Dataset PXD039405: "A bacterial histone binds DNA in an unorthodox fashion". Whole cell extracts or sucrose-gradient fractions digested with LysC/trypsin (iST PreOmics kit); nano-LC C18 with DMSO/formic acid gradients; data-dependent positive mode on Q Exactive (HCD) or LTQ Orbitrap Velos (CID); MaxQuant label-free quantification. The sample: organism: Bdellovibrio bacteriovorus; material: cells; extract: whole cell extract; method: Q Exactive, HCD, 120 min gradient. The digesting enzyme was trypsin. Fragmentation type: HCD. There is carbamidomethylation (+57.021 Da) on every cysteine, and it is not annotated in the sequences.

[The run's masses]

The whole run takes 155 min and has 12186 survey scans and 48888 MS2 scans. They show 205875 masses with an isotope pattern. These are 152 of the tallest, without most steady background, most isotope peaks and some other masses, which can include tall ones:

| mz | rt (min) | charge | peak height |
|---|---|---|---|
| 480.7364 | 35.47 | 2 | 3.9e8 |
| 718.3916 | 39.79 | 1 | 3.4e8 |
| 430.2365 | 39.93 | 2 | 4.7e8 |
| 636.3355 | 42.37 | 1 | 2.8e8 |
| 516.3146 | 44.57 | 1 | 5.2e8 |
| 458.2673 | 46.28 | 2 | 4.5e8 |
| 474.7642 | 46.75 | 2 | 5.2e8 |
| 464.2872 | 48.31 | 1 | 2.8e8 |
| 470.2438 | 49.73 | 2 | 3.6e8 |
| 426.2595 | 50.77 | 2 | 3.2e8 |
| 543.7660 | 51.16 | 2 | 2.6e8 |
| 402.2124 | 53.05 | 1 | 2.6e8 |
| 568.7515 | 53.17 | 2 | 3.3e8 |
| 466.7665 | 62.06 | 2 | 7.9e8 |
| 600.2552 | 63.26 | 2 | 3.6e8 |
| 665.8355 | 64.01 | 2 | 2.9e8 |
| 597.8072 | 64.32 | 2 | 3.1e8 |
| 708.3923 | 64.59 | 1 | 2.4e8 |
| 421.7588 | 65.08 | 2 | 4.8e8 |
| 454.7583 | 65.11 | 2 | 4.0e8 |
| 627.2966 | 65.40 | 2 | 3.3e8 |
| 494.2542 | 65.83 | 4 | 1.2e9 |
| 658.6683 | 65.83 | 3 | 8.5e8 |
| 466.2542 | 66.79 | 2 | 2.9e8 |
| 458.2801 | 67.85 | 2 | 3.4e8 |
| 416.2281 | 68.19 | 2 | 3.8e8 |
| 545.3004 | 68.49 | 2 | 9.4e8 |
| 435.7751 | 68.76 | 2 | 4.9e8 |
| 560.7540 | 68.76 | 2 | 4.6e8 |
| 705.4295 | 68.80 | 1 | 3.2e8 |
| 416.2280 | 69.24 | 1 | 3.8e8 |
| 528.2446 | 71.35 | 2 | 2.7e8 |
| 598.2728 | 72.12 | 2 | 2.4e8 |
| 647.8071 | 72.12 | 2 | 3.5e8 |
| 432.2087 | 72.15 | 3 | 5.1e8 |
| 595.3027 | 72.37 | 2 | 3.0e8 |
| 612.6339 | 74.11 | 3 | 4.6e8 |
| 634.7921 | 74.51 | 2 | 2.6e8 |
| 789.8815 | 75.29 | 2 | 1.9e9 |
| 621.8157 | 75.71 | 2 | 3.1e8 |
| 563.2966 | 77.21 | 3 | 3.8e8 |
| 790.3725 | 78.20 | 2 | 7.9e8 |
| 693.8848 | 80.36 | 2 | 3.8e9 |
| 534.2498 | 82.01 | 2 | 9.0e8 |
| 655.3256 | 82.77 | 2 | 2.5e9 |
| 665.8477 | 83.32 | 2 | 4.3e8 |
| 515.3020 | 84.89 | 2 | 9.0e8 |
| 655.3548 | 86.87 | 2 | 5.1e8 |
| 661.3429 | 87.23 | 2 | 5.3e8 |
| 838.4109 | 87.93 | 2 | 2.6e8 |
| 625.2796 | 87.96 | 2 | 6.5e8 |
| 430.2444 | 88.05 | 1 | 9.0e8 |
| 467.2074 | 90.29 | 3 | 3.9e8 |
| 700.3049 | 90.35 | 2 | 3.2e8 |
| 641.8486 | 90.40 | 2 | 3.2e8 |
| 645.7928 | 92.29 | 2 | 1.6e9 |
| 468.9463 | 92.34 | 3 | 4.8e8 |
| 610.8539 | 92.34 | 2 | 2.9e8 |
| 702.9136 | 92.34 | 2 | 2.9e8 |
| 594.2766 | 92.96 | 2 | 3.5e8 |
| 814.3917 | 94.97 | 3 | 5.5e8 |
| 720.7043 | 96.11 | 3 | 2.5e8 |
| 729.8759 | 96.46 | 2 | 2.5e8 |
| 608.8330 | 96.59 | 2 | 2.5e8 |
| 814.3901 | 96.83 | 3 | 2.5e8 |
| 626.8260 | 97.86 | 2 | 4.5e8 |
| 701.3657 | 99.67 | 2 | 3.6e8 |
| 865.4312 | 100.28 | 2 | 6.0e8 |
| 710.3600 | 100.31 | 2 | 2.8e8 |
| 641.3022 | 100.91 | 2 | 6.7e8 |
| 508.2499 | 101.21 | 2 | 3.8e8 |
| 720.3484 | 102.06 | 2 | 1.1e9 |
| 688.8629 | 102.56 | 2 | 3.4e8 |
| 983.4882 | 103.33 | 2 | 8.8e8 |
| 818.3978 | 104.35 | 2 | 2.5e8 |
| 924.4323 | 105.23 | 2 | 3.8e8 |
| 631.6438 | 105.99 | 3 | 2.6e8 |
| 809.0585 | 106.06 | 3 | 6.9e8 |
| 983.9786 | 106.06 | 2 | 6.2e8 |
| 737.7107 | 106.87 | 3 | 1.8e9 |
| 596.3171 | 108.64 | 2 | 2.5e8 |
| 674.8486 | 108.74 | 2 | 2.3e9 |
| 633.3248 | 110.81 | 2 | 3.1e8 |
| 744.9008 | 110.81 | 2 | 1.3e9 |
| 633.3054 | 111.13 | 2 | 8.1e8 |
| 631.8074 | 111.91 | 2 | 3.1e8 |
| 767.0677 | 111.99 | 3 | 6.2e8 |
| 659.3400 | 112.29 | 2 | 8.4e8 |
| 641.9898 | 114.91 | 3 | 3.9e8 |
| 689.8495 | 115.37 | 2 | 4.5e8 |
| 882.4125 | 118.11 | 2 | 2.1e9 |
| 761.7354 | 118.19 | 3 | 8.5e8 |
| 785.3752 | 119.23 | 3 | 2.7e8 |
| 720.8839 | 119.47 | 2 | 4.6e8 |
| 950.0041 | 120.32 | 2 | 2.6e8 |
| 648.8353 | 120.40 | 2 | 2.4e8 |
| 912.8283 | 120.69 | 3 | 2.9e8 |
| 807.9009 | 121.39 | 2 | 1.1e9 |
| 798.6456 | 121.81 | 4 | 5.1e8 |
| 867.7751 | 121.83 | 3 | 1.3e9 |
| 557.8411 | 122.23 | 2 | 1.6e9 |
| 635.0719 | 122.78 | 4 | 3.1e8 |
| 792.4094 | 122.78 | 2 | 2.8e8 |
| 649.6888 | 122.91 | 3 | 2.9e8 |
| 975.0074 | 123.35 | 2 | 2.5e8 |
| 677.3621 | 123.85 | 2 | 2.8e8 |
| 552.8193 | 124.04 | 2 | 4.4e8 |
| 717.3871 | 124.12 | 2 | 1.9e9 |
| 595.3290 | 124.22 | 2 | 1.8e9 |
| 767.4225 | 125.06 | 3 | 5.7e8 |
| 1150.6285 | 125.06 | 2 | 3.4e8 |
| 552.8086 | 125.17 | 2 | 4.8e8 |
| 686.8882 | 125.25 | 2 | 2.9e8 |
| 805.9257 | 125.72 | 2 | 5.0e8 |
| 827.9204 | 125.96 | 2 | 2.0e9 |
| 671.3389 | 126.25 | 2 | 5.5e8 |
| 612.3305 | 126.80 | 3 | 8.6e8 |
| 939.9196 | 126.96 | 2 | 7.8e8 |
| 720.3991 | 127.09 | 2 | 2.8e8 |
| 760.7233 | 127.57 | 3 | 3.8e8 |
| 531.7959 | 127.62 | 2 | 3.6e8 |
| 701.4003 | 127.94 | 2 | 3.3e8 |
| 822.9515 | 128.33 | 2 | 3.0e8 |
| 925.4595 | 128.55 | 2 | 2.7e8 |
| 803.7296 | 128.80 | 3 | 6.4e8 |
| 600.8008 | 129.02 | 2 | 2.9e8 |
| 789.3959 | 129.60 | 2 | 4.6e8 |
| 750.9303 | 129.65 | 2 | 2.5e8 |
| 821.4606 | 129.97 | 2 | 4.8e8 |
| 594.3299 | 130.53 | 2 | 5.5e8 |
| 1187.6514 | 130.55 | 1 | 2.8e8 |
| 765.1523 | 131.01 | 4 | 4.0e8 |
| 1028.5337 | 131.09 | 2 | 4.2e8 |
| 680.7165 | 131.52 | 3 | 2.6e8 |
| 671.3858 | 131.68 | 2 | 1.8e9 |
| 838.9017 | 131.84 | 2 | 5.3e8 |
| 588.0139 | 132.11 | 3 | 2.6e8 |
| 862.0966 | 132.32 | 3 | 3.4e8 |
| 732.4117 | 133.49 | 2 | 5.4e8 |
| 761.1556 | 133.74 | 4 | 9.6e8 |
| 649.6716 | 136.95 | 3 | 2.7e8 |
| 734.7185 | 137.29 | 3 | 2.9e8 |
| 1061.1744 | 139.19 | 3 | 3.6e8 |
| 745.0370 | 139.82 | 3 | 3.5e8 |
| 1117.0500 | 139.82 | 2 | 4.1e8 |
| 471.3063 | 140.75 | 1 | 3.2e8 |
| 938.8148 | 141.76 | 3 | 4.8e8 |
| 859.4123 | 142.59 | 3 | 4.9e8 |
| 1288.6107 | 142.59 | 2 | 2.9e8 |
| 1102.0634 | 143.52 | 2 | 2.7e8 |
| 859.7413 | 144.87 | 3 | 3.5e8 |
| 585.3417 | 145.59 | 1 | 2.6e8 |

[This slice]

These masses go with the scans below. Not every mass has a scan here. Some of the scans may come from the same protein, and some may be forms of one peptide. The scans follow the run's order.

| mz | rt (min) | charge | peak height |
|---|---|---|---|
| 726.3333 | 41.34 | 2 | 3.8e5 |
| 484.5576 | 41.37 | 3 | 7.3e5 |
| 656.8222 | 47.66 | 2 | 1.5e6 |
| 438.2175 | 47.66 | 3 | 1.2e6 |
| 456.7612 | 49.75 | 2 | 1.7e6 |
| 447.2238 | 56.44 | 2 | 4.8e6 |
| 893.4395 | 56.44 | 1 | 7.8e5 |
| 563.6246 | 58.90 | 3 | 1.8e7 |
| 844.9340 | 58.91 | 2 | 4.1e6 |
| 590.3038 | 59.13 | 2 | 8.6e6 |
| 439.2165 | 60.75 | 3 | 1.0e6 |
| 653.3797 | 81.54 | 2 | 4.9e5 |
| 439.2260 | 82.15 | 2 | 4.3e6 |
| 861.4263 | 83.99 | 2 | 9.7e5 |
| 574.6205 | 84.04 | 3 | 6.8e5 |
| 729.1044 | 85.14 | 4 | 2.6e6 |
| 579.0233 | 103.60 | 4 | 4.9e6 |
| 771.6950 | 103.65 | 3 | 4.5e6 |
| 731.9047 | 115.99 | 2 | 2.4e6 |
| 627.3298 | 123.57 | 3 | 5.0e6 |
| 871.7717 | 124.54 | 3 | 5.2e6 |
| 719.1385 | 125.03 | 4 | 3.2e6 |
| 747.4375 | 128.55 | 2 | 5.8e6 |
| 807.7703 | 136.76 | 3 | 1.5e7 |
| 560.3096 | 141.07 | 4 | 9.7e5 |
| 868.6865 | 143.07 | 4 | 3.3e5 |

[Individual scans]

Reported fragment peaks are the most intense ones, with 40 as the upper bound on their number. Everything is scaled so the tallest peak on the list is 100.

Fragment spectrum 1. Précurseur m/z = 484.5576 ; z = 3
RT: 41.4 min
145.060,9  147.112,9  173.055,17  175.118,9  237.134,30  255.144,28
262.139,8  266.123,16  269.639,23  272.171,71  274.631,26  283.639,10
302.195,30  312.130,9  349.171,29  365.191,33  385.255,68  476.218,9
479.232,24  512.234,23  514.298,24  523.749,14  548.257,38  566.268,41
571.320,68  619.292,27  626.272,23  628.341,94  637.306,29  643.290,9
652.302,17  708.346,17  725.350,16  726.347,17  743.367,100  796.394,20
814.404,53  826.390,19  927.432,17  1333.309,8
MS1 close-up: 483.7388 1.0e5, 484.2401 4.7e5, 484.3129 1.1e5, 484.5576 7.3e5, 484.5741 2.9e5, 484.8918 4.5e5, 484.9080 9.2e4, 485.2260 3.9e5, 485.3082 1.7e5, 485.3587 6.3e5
Proposed peptide: MQQHTSINYSDK, 90%
Explained peaks:
* 349.17 = y3
* 626.27 = b5
* 512.23 = y4
* 826.39 = b7
* 927.43 = y8
* 652.30 = y11-NH3++
* 523.75 = y9-H2O++
* 147.11 = y1
* 262.14 = y2

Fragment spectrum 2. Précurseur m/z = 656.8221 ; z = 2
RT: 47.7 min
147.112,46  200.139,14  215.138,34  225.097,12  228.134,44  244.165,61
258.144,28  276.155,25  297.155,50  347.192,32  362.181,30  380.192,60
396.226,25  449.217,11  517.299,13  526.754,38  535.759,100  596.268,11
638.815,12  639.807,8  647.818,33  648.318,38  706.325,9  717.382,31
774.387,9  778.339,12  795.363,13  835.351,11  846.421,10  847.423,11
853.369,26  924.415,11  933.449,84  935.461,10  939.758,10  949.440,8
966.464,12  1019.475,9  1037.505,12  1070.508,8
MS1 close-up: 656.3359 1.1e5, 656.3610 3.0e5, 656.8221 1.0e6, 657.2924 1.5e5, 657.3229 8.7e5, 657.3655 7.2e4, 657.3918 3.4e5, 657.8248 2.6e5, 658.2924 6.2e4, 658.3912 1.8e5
Proposed peptide: ELHSEAEGLAEK, 99%
Explained peaks:
* 535.76 = y10++
* 933.45 = y9
* 380.19 = b3
* 147.11 = y1
* 526.75 = y10-H2O++
* 648.32 = p-NH3++
* 215.14 = a2
* 647.82 = p-H2O++
* 347.19 = y3
* 717.38 = y7
* 362.18 = b3-H2O
* 258.14 = y2-H2O
* 853.37 = b8
* 276.16 = y2
* 517.30 = y5
* 966.46 = b9
* 778.34 = b7-H2O
* 225.10 = int HS
* 1037.51 = b10
* 596.27 = b5
* 449.22 = b4-H2O
* 835.35 = b8-H2O
* 846.42 = y8
* 1019.48 = b10-H2O
* 1070.51 = y10

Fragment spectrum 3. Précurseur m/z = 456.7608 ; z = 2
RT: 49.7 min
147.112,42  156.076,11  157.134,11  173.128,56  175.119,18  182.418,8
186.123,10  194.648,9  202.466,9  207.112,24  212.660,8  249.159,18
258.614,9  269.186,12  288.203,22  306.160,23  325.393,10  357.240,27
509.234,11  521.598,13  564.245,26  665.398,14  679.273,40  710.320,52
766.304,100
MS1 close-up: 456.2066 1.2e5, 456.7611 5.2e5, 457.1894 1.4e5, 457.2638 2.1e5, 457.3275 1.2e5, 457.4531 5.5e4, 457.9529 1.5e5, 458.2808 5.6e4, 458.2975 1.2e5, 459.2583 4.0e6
Proposed peptide: no peptide assigned

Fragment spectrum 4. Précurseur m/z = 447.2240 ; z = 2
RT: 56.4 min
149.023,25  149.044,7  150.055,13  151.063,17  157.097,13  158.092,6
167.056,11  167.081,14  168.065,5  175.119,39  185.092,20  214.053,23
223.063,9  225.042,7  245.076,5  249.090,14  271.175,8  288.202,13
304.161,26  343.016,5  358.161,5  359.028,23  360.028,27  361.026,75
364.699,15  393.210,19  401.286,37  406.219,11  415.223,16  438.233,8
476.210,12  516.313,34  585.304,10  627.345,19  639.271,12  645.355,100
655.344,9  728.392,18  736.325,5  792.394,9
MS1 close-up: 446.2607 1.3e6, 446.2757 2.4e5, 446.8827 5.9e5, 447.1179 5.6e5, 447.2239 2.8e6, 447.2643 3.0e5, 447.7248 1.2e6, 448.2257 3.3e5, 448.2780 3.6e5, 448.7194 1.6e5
Proposed peptide: TM[+15.9949]EDILR, 99%
Explained peaks:
* 645.36 = y5
* 175.12 = y1
* 401.29 = y3
* 516.31 = y4
* 185.09 = b2-CH4SO
* 627.35 = y5-H2O
* 728.39 = y6-CH4SO
* 415.22 = p-CH4SO++
* 249.09 = b2
* 288.20 = y2
* 792.39 = y6
* 271.18 = y2-NH3
* 158.09 = y1-NH3
* 358.16 = int EDI

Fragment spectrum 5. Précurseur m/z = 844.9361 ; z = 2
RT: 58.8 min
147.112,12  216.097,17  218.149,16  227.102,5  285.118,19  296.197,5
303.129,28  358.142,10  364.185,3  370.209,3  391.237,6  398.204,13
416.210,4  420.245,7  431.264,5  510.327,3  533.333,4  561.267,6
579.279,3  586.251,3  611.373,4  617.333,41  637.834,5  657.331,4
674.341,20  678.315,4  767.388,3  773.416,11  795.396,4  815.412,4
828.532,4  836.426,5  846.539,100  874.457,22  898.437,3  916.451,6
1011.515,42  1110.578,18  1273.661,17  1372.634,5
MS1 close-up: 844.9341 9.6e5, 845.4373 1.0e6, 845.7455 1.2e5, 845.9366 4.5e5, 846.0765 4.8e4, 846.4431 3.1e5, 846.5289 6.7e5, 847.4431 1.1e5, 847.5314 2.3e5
Proposed peptide: TNSIYVHTVGGENVAK, 99%
Explained peaks:
* 1011.52 = y10
* 617.33 = y6
* 303.13 = b3
* 874.46 = y9
* 674.34 = y7
* 285.12 = b3-H2O
* 1110.58 = y11
* 216.10 = b2
* 1273.66 = y12
* 218.15 = y2
* 398.20 = b4-H2O
* 147.11 = y1
* 773.42 = y8
* 561.27 = b5-H2O
* 916.45 = b8
* 1372.63 = b13
* 431.26 = y4
* 836.43 = p-NH3++
* 657.33 = y7-NH3
* 815.41 = b7
* 416.21 = b4
* 678.32 = b13-NH3++
* 364.19 = int SIY
* 579.28 = b5
* 898.44 = b8-H2O

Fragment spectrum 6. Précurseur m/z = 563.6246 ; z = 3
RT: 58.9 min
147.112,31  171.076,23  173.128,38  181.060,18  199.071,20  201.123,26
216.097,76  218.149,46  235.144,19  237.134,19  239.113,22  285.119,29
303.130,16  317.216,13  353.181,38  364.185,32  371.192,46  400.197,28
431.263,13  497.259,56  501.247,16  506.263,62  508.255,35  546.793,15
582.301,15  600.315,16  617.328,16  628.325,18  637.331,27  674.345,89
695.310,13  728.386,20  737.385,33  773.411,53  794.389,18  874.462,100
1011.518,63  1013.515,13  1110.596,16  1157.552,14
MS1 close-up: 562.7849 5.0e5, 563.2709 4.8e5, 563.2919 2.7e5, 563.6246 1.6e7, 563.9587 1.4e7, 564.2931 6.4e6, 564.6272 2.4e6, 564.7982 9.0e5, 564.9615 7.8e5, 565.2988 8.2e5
The same neutral mass as scan 5, in a different charge state and at about the same time. Recurring here: scan 5's y2, y4, y6, y7, y8, y9, y10 and y11.
Proposed peptide: TNSIYVHTVGGENVAK, 99%
Explained peaks:
* 874.46 = y9
* 674.35 = y7
* 216.10 = b2
* 1011.52 = y10
* 506.26 = y10++
* 497.26 = y10-H2O++
* 773.41 = y8
* 218.15 = y2
* 508.26 = b9++
* 737.39 = y14++
* 364.19 = int SIY
* 147.11 = y1
* 285.12 = b3-H2O
* 400.20 = int YVH
* 637.33 = y12++
* 201.12 = y2-NH3
* 239.11 = int HT
* 199.07 = b2-NH3
* 728.39 = y14-H2O++
* 237.13 = int VH
* 628.33 = y12-H2O++
* 617.33 = y6
* 501.25 = int YVHT
* 303.13 = b3
* 1110.60 = y11
* 546.79 = y11-H2O++
* 317.22 = y3
* 431.26 = y4

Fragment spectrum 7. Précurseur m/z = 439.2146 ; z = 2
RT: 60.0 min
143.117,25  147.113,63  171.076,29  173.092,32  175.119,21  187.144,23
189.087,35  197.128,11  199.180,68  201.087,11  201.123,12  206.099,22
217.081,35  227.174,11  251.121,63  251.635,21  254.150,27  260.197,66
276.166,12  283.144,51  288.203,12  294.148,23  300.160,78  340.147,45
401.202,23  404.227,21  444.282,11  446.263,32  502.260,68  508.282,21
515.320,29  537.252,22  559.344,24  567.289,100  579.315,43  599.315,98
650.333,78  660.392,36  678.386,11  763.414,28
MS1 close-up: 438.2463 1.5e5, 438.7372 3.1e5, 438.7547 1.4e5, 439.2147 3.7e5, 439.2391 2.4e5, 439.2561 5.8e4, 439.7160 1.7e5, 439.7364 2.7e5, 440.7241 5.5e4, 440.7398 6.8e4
Proposed peptide: unidentified

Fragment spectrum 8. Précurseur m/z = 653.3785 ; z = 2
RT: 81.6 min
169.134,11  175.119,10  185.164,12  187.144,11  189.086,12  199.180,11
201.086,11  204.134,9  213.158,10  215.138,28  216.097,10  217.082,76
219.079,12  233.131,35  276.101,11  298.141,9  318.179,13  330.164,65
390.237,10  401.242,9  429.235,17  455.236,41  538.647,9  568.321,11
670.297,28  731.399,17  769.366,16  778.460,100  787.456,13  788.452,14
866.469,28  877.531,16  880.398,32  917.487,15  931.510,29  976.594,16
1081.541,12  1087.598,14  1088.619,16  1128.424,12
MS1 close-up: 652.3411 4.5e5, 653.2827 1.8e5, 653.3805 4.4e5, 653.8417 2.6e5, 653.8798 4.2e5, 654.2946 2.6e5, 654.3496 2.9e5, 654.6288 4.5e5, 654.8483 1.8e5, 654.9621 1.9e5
Proposed peptide: SEIVVPLIHNGK, 99%
Explained peaks:
* 778.46 = y7
* 217.08 = b2
* 330.16 = b3
* 455.24 = y4
* 429.24 = b4
* 976.59 = y9
* 877.53 = y8
* 318.18 = y3
* 185.16 = int IV-CO
* 189.09 = a2
* 568.32 = y5
* 213.16 = int IV
* 204.13 = y2
* 401.24 = a4

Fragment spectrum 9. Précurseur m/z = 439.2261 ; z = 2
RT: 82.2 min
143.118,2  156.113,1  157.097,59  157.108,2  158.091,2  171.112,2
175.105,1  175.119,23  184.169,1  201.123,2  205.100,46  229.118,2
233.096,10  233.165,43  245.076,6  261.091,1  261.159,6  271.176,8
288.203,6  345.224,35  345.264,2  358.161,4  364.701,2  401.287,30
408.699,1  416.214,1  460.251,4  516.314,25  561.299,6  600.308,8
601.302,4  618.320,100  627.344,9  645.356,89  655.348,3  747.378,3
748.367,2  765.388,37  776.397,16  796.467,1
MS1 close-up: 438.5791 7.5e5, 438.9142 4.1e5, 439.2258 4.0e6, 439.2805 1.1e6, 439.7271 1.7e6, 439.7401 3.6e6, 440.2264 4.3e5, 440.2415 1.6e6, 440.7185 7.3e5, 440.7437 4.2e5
Relative to scan 4, this peptide measures about 16.00 Da lighter. Shared peaks include that scan's y1, y2, y3, y4 and y5. Moved by the same mass: scan 4's b2 to 233.10, y6 to 776.40.
Proposed peptide: TMEDILR, 99%
Explained peaks:
* 645.36 = y5
* 205.10 = a2
* 401.29 = y3
* 516.31 = y4
* 175.12 = y1
* 776.40 = y6
* 233.10 = b2
* 627.34 = y5-H2O
* 271.18 = y2-NH3
* 288.20 = y2
* 245.08 = int ED
* 358.16 = int EDI
* 158.09 = y1-NH3
* 157.11 = y1-H2O
* 201.12 = int DI-CO
* 229.12 = int DI
* 261.09 = int ME
Likely co-fragmented peptide: LFGTDGIR, charge 2, m/z 439.74; its peaks: b2 261.16, y3 345.22, y4 460.25, y5 561.30, y6 618.32, y7 765.39

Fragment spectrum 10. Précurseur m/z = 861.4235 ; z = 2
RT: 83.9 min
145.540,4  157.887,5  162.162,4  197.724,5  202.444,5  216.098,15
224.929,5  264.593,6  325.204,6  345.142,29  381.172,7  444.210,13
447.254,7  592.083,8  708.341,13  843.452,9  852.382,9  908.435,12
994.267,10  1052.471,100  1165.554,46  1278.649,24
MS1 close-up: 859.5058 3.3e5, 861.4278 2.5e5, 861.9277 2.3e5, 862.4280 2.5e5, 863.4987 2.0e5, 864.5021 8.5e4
Proposed peptide: SQEVLIGSAEQAGGGYR, 90%
Explained peaks:
* 1052.47 = y11
* 1165.55 = y12
* 345.14 = b3
* 1278.65 = y13
* 216.10 = b2
* 444.21 = b4
* 708.34 = y7
* 908.44 = y9

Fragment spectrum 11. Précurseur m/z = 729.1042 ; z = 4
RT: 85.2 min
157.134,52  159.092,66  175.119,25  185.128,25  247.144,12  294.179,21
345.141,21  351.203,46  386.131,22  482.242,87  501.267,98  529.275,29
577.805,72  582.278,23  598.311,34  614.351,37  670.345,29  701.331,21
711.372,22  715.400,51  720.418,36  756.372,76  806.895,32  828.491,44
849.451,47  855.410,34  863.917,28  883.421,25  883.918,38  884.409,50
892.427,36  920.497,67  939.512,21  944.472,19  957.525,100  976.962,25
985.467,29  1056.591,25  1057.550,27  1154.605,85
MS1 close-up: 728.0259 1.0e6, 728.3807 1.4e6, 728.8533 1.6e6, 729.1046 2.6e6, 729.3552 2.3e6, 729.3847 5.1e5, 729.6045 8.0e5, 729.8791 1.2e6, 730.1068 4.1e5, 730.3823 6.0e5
Proposed peptide: not identified
Part of the spectrum fits: SGSGNVELTLPADAK, charge 2, m/z 729.88; its peaks: y5 501.27, y6 614.35, y7 715.40, y9 957.53, y10 1056.59

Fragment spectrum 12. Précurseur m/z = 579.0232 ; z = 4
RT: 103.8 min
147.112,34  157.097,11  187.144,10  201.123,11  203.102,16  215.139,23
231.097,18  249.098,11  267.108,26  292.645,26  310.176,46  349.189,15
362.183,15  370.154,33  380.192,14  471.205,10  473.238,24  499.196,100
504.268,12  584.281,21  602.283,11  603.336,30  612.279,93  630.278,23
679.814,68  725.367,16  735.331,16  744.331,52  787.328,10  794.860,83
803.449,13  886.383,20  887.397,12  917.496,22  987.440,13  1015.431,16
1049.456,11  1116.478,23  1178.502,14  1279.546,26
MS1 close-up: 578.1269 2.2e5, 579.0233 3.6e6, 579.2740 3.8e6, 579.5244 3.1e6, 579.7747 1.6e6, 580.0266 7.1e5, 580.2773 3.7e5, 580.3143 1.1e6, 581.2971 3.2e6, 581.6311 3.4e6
Proposed peptide: TMHEIITEVERNEEEYYK, 99%
Explained peaks:
* 499.20 = b4
* 612.28 = b5
* 794.86 = y12++
* 679.81 = y10++
* 744.33 = y11++
* 310.18 = y2
* 147.11 = y1
* 370.15 = b3
* 267.11 = int HE
* 473.24 = y3
* 630.28 = y9++
* 215.14 = int IT
* 584.28 = a5
* 231.10 = int TE
* 725.37 = b6
* 735.33 = y11-H2O++
* 203.10 = int TE-CO
* 362.18 = int HEI-H2O
* 380.19 = int HEI
* 602.28 = y4
* 249.10 = int HE-H2O
* 471.21 = a4
* 187.14 = int IT-CO

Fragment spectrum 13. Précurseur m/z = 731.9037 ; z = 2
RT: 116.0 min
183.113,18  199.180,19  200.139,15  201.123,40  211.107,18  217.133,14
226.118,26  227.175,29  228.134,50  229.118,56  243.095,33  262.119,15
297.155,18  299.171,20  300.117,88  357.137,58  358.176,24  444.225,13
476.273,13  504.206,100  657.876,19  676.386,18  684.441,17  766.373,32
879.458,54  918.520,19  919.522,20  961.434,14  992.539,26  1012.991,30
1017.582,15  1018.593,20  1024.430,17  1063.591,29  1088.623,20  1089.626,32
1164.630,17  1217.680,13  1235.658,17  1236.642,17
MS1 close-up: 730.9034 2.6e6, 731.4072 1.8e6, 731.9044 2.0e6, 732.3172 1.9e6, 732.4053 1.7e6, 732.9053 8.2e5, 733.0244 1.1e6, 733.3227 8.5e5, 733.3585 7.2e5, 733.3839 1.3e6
Proposed peptide: LNATAIICLTTSGK, 90%
Explained peaks:
* 879.46 = y8
* 228.13 = b2
* 766.37 = y7
* 1063.59 = y10
* 992.54 = y9
* 299.17 = b3
* 211.11 = b2-NH3
* 1235.66 = y12
* 1164.63 = y11
* 200.14 = a2

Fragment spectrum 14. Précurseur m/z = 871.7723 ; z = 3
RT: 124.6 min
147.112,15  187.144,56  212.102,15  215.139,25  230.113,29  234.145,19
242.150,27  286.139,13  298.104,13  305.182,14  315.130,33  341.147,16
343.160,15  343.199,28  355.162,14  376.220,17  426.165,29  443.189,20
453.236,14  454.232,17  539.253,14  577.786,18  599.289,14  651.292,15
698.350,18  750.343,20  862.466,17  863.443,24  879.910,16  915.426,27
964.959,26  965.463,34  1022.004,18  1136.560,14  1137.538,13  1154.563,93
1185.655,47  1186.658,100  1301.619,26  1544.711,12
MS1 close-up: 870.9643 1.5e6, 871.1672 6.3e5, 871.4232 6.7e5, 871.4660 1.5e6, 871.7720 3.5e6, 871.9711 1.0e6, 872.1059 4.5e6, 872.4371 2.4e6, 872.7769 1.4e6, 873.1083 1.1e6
Proposed peptide: TLQTQLVADVDQFPGHIVCDAASK, 50%; alternatively TLQTQLVANVDEFPGHIVCDAASK, 45%
The evidence is split between these peptides.
Explained peaks, assuming the first:
* 1154.56 = y11
* 187.14 = a2
* 965.46 = y18++ isotope
* 230.11 = int QT
* 343.20 = b3
* 915.43 = y17++
* 242.15 = int LQ
* 1301.62 = y12
* 964.96 = y18++
* 215.14 = b2
* 863.44 = y8
* 750.34 = y7
* 234.15 = y2
* 577.79 = y11++
* 376.22 = y4
* 879.91 = y16++
* 147.11 = y1
* 212.10 = int QT-H2O
* 343.16 = int VDQ
* 305.18 = y3
* 1136.56 = y11-H2O
* 1137.54 = y11-NH3
* 286.14 = int VAD
* 1544.71 = y14

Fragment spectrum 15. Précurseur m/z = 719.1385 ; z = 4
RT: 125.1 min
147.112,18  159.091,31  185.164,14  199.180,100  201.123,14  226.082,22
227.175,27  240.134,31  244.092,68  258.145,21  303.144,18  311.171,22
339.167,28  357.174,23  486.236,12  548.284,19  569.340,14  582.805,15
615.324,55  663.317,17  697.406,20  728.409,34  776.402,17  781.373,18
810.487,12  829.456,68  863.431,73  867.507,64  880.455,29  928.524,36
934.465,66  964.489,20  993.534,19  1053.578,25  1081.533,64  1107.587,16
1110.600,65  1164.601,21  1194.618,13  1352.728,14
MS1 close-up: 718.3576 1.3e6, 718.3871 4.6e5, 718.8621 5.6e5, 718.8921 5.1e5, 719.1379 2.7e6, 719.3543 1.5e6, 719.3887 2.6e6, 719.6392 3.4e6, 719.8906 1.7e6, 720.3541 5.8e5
Proposed peptide: IISVTQHLDVLNGMELGWGIQTHAIK, 90%
Explained peaks:
* 199.18 = a2
* 1110.60 = y10
* 867.51 = y8
* 159.09 = imm(W)
* 227.18 = b2
* 1053.58 = y9
* 697.41 = y6
* 147.11 = y1
* 1107.59 = y20-H2O++
* 1352.73 = y12
* 569.34 = y5
* 1194.62 = b22-H2O++
* 486.24 = int ELGW
* 810.49 = y7

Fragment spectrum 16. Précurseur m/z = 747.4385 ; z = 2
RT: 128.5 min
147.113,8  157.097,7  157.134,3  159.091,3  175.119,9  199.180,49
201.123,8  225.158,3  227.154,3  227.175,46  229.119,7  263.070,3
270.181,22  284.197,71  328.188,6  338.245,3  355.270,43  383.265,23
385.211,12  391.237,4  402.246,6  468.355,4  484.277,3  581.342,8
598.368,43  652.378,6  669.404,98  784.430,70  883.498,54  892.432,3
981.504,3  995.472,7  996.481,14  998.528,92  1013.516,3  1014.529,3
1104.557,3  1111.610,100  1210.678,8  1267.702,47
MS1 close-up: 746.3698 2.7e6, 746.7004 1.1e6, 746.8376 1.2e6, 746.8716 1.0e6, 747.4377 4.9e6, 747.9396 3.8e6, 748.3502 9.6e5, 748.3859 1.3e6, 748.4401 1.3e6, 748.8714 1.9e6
Proposed peptide: LLGVLDVDAPVLNR, 99%
Explained peaks:
* 1111.61 = y10
* 669.40 = y6
* 998.53 = y9
* 284.20 = b3
* 784.43 = y7
* 883.50 = y8
* 199.18 = a2
* 1267.70 = y12
* 227.18 = b2
* 598.37 = y5
* 355.27 = a4
* 383.27 = b4
* 270.18 = int LGV
* 385.21 = int GVLD
* 175.12 = y1
* 581.34 = y5-NH3
* 201.12 = int LD-CO
* 1210.68 = y11
* 229.12 = int LD
* 157.10 = int GV
* 328.19 = int VLD
* 652.38 = y6-NH3
* 402.25 = y3
* 981.50 = y9-NH3

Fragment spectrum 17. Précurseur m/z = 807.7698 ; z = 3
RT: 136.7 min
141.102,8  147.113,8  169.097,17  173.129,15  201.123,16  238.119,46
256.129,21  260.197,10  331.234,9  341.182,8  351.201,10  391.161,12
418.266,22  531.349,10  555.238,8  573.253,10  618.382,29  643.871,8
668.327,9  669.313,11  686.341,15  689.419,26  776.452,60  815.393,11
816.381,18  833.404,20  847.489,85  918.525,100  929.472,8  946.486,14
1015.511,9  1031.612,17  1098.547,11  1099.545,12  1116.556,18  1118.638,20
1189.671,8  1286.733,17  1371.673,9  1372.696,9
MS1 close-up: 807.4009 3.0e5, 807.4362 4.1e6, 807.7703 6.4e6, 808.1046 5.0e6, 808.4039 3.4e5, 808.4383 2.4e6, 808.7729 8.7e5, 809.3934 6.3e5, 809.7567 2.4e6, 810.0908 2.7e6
Proposed peptide: ISLENEFLSTPASIAASASLSALK as its M+1 isotope, 99%
Explained peaks:
* 918.53 = y10
* 847.49 = y9
* 776.45 = y8
* 238.12 = int PAS-H2O
* 618.38 = y6
* 689.42 = y7
* 418.27 = y4
* 256.13 = int PAS
* 1118.64 = y12
* 833.40 = b7
* 816.38 = b7-NH3
* 1116.56 = b10-H2O
* 1286.73 = y14
* 169.10 = int PA
* 1031.61 = y11
* 201.12 = b2
* 173.13 = a2
* 686.34 = b6
* 946.49 = b8
* 391.16 = int NEF
* 815.39 = b7-H2O
* 669.31 = b6-NH3
* 531.35 = y5
* 260.20 = y2
* 331.23 = y3
* 668.33 = b6-H2O
* 1015.51 = b9-H2O
* 1371.67 = b13-H2O
* 643.87 = y14++
* 1189.67 = y13
* 147.11 = y1
* 141.10 = int PA-CO

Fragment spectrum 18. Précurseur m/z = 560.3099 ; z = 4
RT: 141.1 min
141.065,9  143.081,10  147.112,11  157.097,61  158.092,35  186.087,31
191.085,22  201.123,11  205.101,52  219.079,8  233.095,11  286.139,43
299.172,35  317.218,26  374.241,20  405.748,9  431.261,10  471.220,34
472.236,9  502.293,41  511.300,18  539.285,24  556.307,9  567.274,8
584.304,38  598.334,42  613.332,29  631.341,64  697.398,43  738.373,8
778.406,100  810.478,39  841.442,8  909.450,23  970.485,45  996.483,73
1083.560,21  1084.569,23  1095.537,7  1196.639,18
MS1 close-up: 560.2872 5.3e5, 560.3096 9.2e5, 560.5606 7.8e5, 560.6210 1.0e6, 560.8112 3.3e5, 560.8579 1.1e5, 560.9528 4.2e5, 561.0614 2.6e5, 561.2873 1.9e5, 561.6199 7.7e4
Proposed peptide: TMEDILREVDLLLVSHGLGK, 90%
Explained peaks:
* 205.10 = a2
* 697.40 = y7
* 598.33 = y6
* 810.48 = y8
* 317.22 = y3
* 374.24 = y4
* 511.30 = y5
* 147.11 = y1
* 233.10 = b2
* 405.75 = y8++
Likely co-fragmented peptide: NAIGDIVSMFEANGLK, charge 3, m/z 560.29; its peaks: b2 186.09, b3 299.17, y4 431.26, b5 471.22, b6 584.30, y6 631.34, y7 778.41, y8 909.45, y9 996.48

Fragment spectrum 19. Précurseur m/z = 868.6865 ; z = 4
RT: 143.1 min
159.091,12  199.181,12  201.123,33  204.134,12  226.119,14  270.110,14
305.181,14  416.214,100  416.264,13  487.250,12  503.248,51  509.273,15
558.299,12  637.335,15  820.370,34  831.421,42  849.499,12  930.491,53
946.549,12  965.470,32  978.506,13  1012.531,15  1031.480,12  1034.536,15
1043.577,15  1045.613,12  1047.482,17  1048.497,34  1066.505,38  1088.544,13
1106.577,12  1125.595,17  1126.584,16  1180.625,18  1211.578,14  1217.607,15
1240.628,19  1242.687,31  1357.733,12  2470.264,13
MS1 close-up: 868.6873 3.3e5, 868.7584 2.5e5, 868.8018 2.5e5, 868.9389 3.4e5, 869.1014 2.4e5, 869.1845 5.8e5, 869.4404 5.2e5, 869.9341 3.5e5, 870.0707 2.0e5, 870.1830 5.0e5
Proposed peptide: not identified

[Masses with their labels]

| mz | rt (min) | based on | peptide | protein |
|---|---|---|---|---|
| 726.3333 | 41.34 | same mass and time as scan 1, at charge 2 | MQQHTSINYSDK | GAF domain-containing protein (Q6MHM4) |
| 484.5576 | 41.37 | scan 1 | MQQHTSINYSDK | GAF domain-containing protein (Q6MHM4) |
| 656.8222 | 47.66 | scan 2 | ELHSEAEGLAEK | GAF domain-containing protein (Q6MHM4) |
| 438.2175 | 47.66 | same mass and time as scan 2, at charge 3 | ELHSEAEGLAEK | GAF domain-containing protein (Q6MHM4) |
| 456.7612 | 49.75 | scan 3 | unassigned | - |
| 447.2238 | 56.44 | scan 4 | TM[+15.9949]EDILR | pykA |
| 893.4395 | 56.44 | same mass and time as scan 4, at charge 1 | TM[+15.9949]EDILR | pykA |
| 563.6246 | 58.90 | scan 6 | TNSIYVHTVGGENVAK | pykA |
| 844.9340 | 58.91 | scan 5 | TNSIYVHTVGGENVAK | pykA |
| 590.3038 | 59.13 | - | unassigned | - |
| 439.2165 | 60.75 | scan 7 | unassigned | - |
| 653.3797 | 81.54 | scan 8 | SEIVVPLIHNGK | GAF domain-containing protein (Q6MHM4) |
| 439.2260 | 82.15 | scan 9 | TMEDILR | pykA |
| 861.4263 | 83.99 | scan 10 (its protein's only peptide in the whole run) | SQEVLIGSAEQAGGGYR | Uncharacterized protein (Q6MIH6) (rests on one peptide) |
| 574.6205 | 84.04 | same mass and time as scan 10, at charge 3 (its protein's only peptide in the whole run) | SQEVLIGSAEQAGGGYR | Uncharacterized protein (Q6MIH6) (rests on one peptide) |
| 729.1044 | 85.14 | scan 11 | unassigned | - |
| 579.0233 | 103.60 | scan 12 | TMHEIITEVERNEEEYYK | pykA |
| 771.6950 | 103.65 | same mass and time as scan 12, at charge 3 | TMHEIITEVERNEEEYYK | pykA |
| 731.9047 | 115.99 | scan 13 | LNATAIICLTTSGK | pykA |
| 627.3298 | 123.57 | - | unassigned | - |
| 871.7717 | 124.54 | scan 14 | TLQTQLVADVDQFPGHIVCDAASK (uncertain) | GAF domain-containing protein (Q6MHM4), if the peptide is right |
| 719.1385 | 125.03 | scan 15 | IISVTQHLDVLNGMELGWGIQTHAIK | pykA |
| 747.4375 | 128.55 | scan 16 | LLGVLDVDAPVLNR | GAF domain-containing protein (Q6MHM4) |
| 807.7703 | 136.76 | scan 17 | ISLENEFLSTPASIAASASLSALK as its M+1 isotope | pykA |
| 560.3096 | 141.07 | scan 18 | TMEDILREVDLLLVSHGLGK | pykA |
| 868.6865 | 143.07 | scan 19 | unassigned | - |

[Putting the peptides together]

- Scans 1, 2, 8 and 16: 4 peptides of GAF domain-containing protein (Bd3517, Q6MHM4). These scans cover residues 1-12, 18-29 and 113-138 of its 165 residues. Scan 14 may belong here too.
- Scans 4, 5, 6, 9, 12, 13, 15, 17 and 18: 7 peptides of Pyruvate kinase (pykA, Q6MLB5). These scans cover residues 327-382, 396-421, 425-444 and 463-478 of its 495 residues.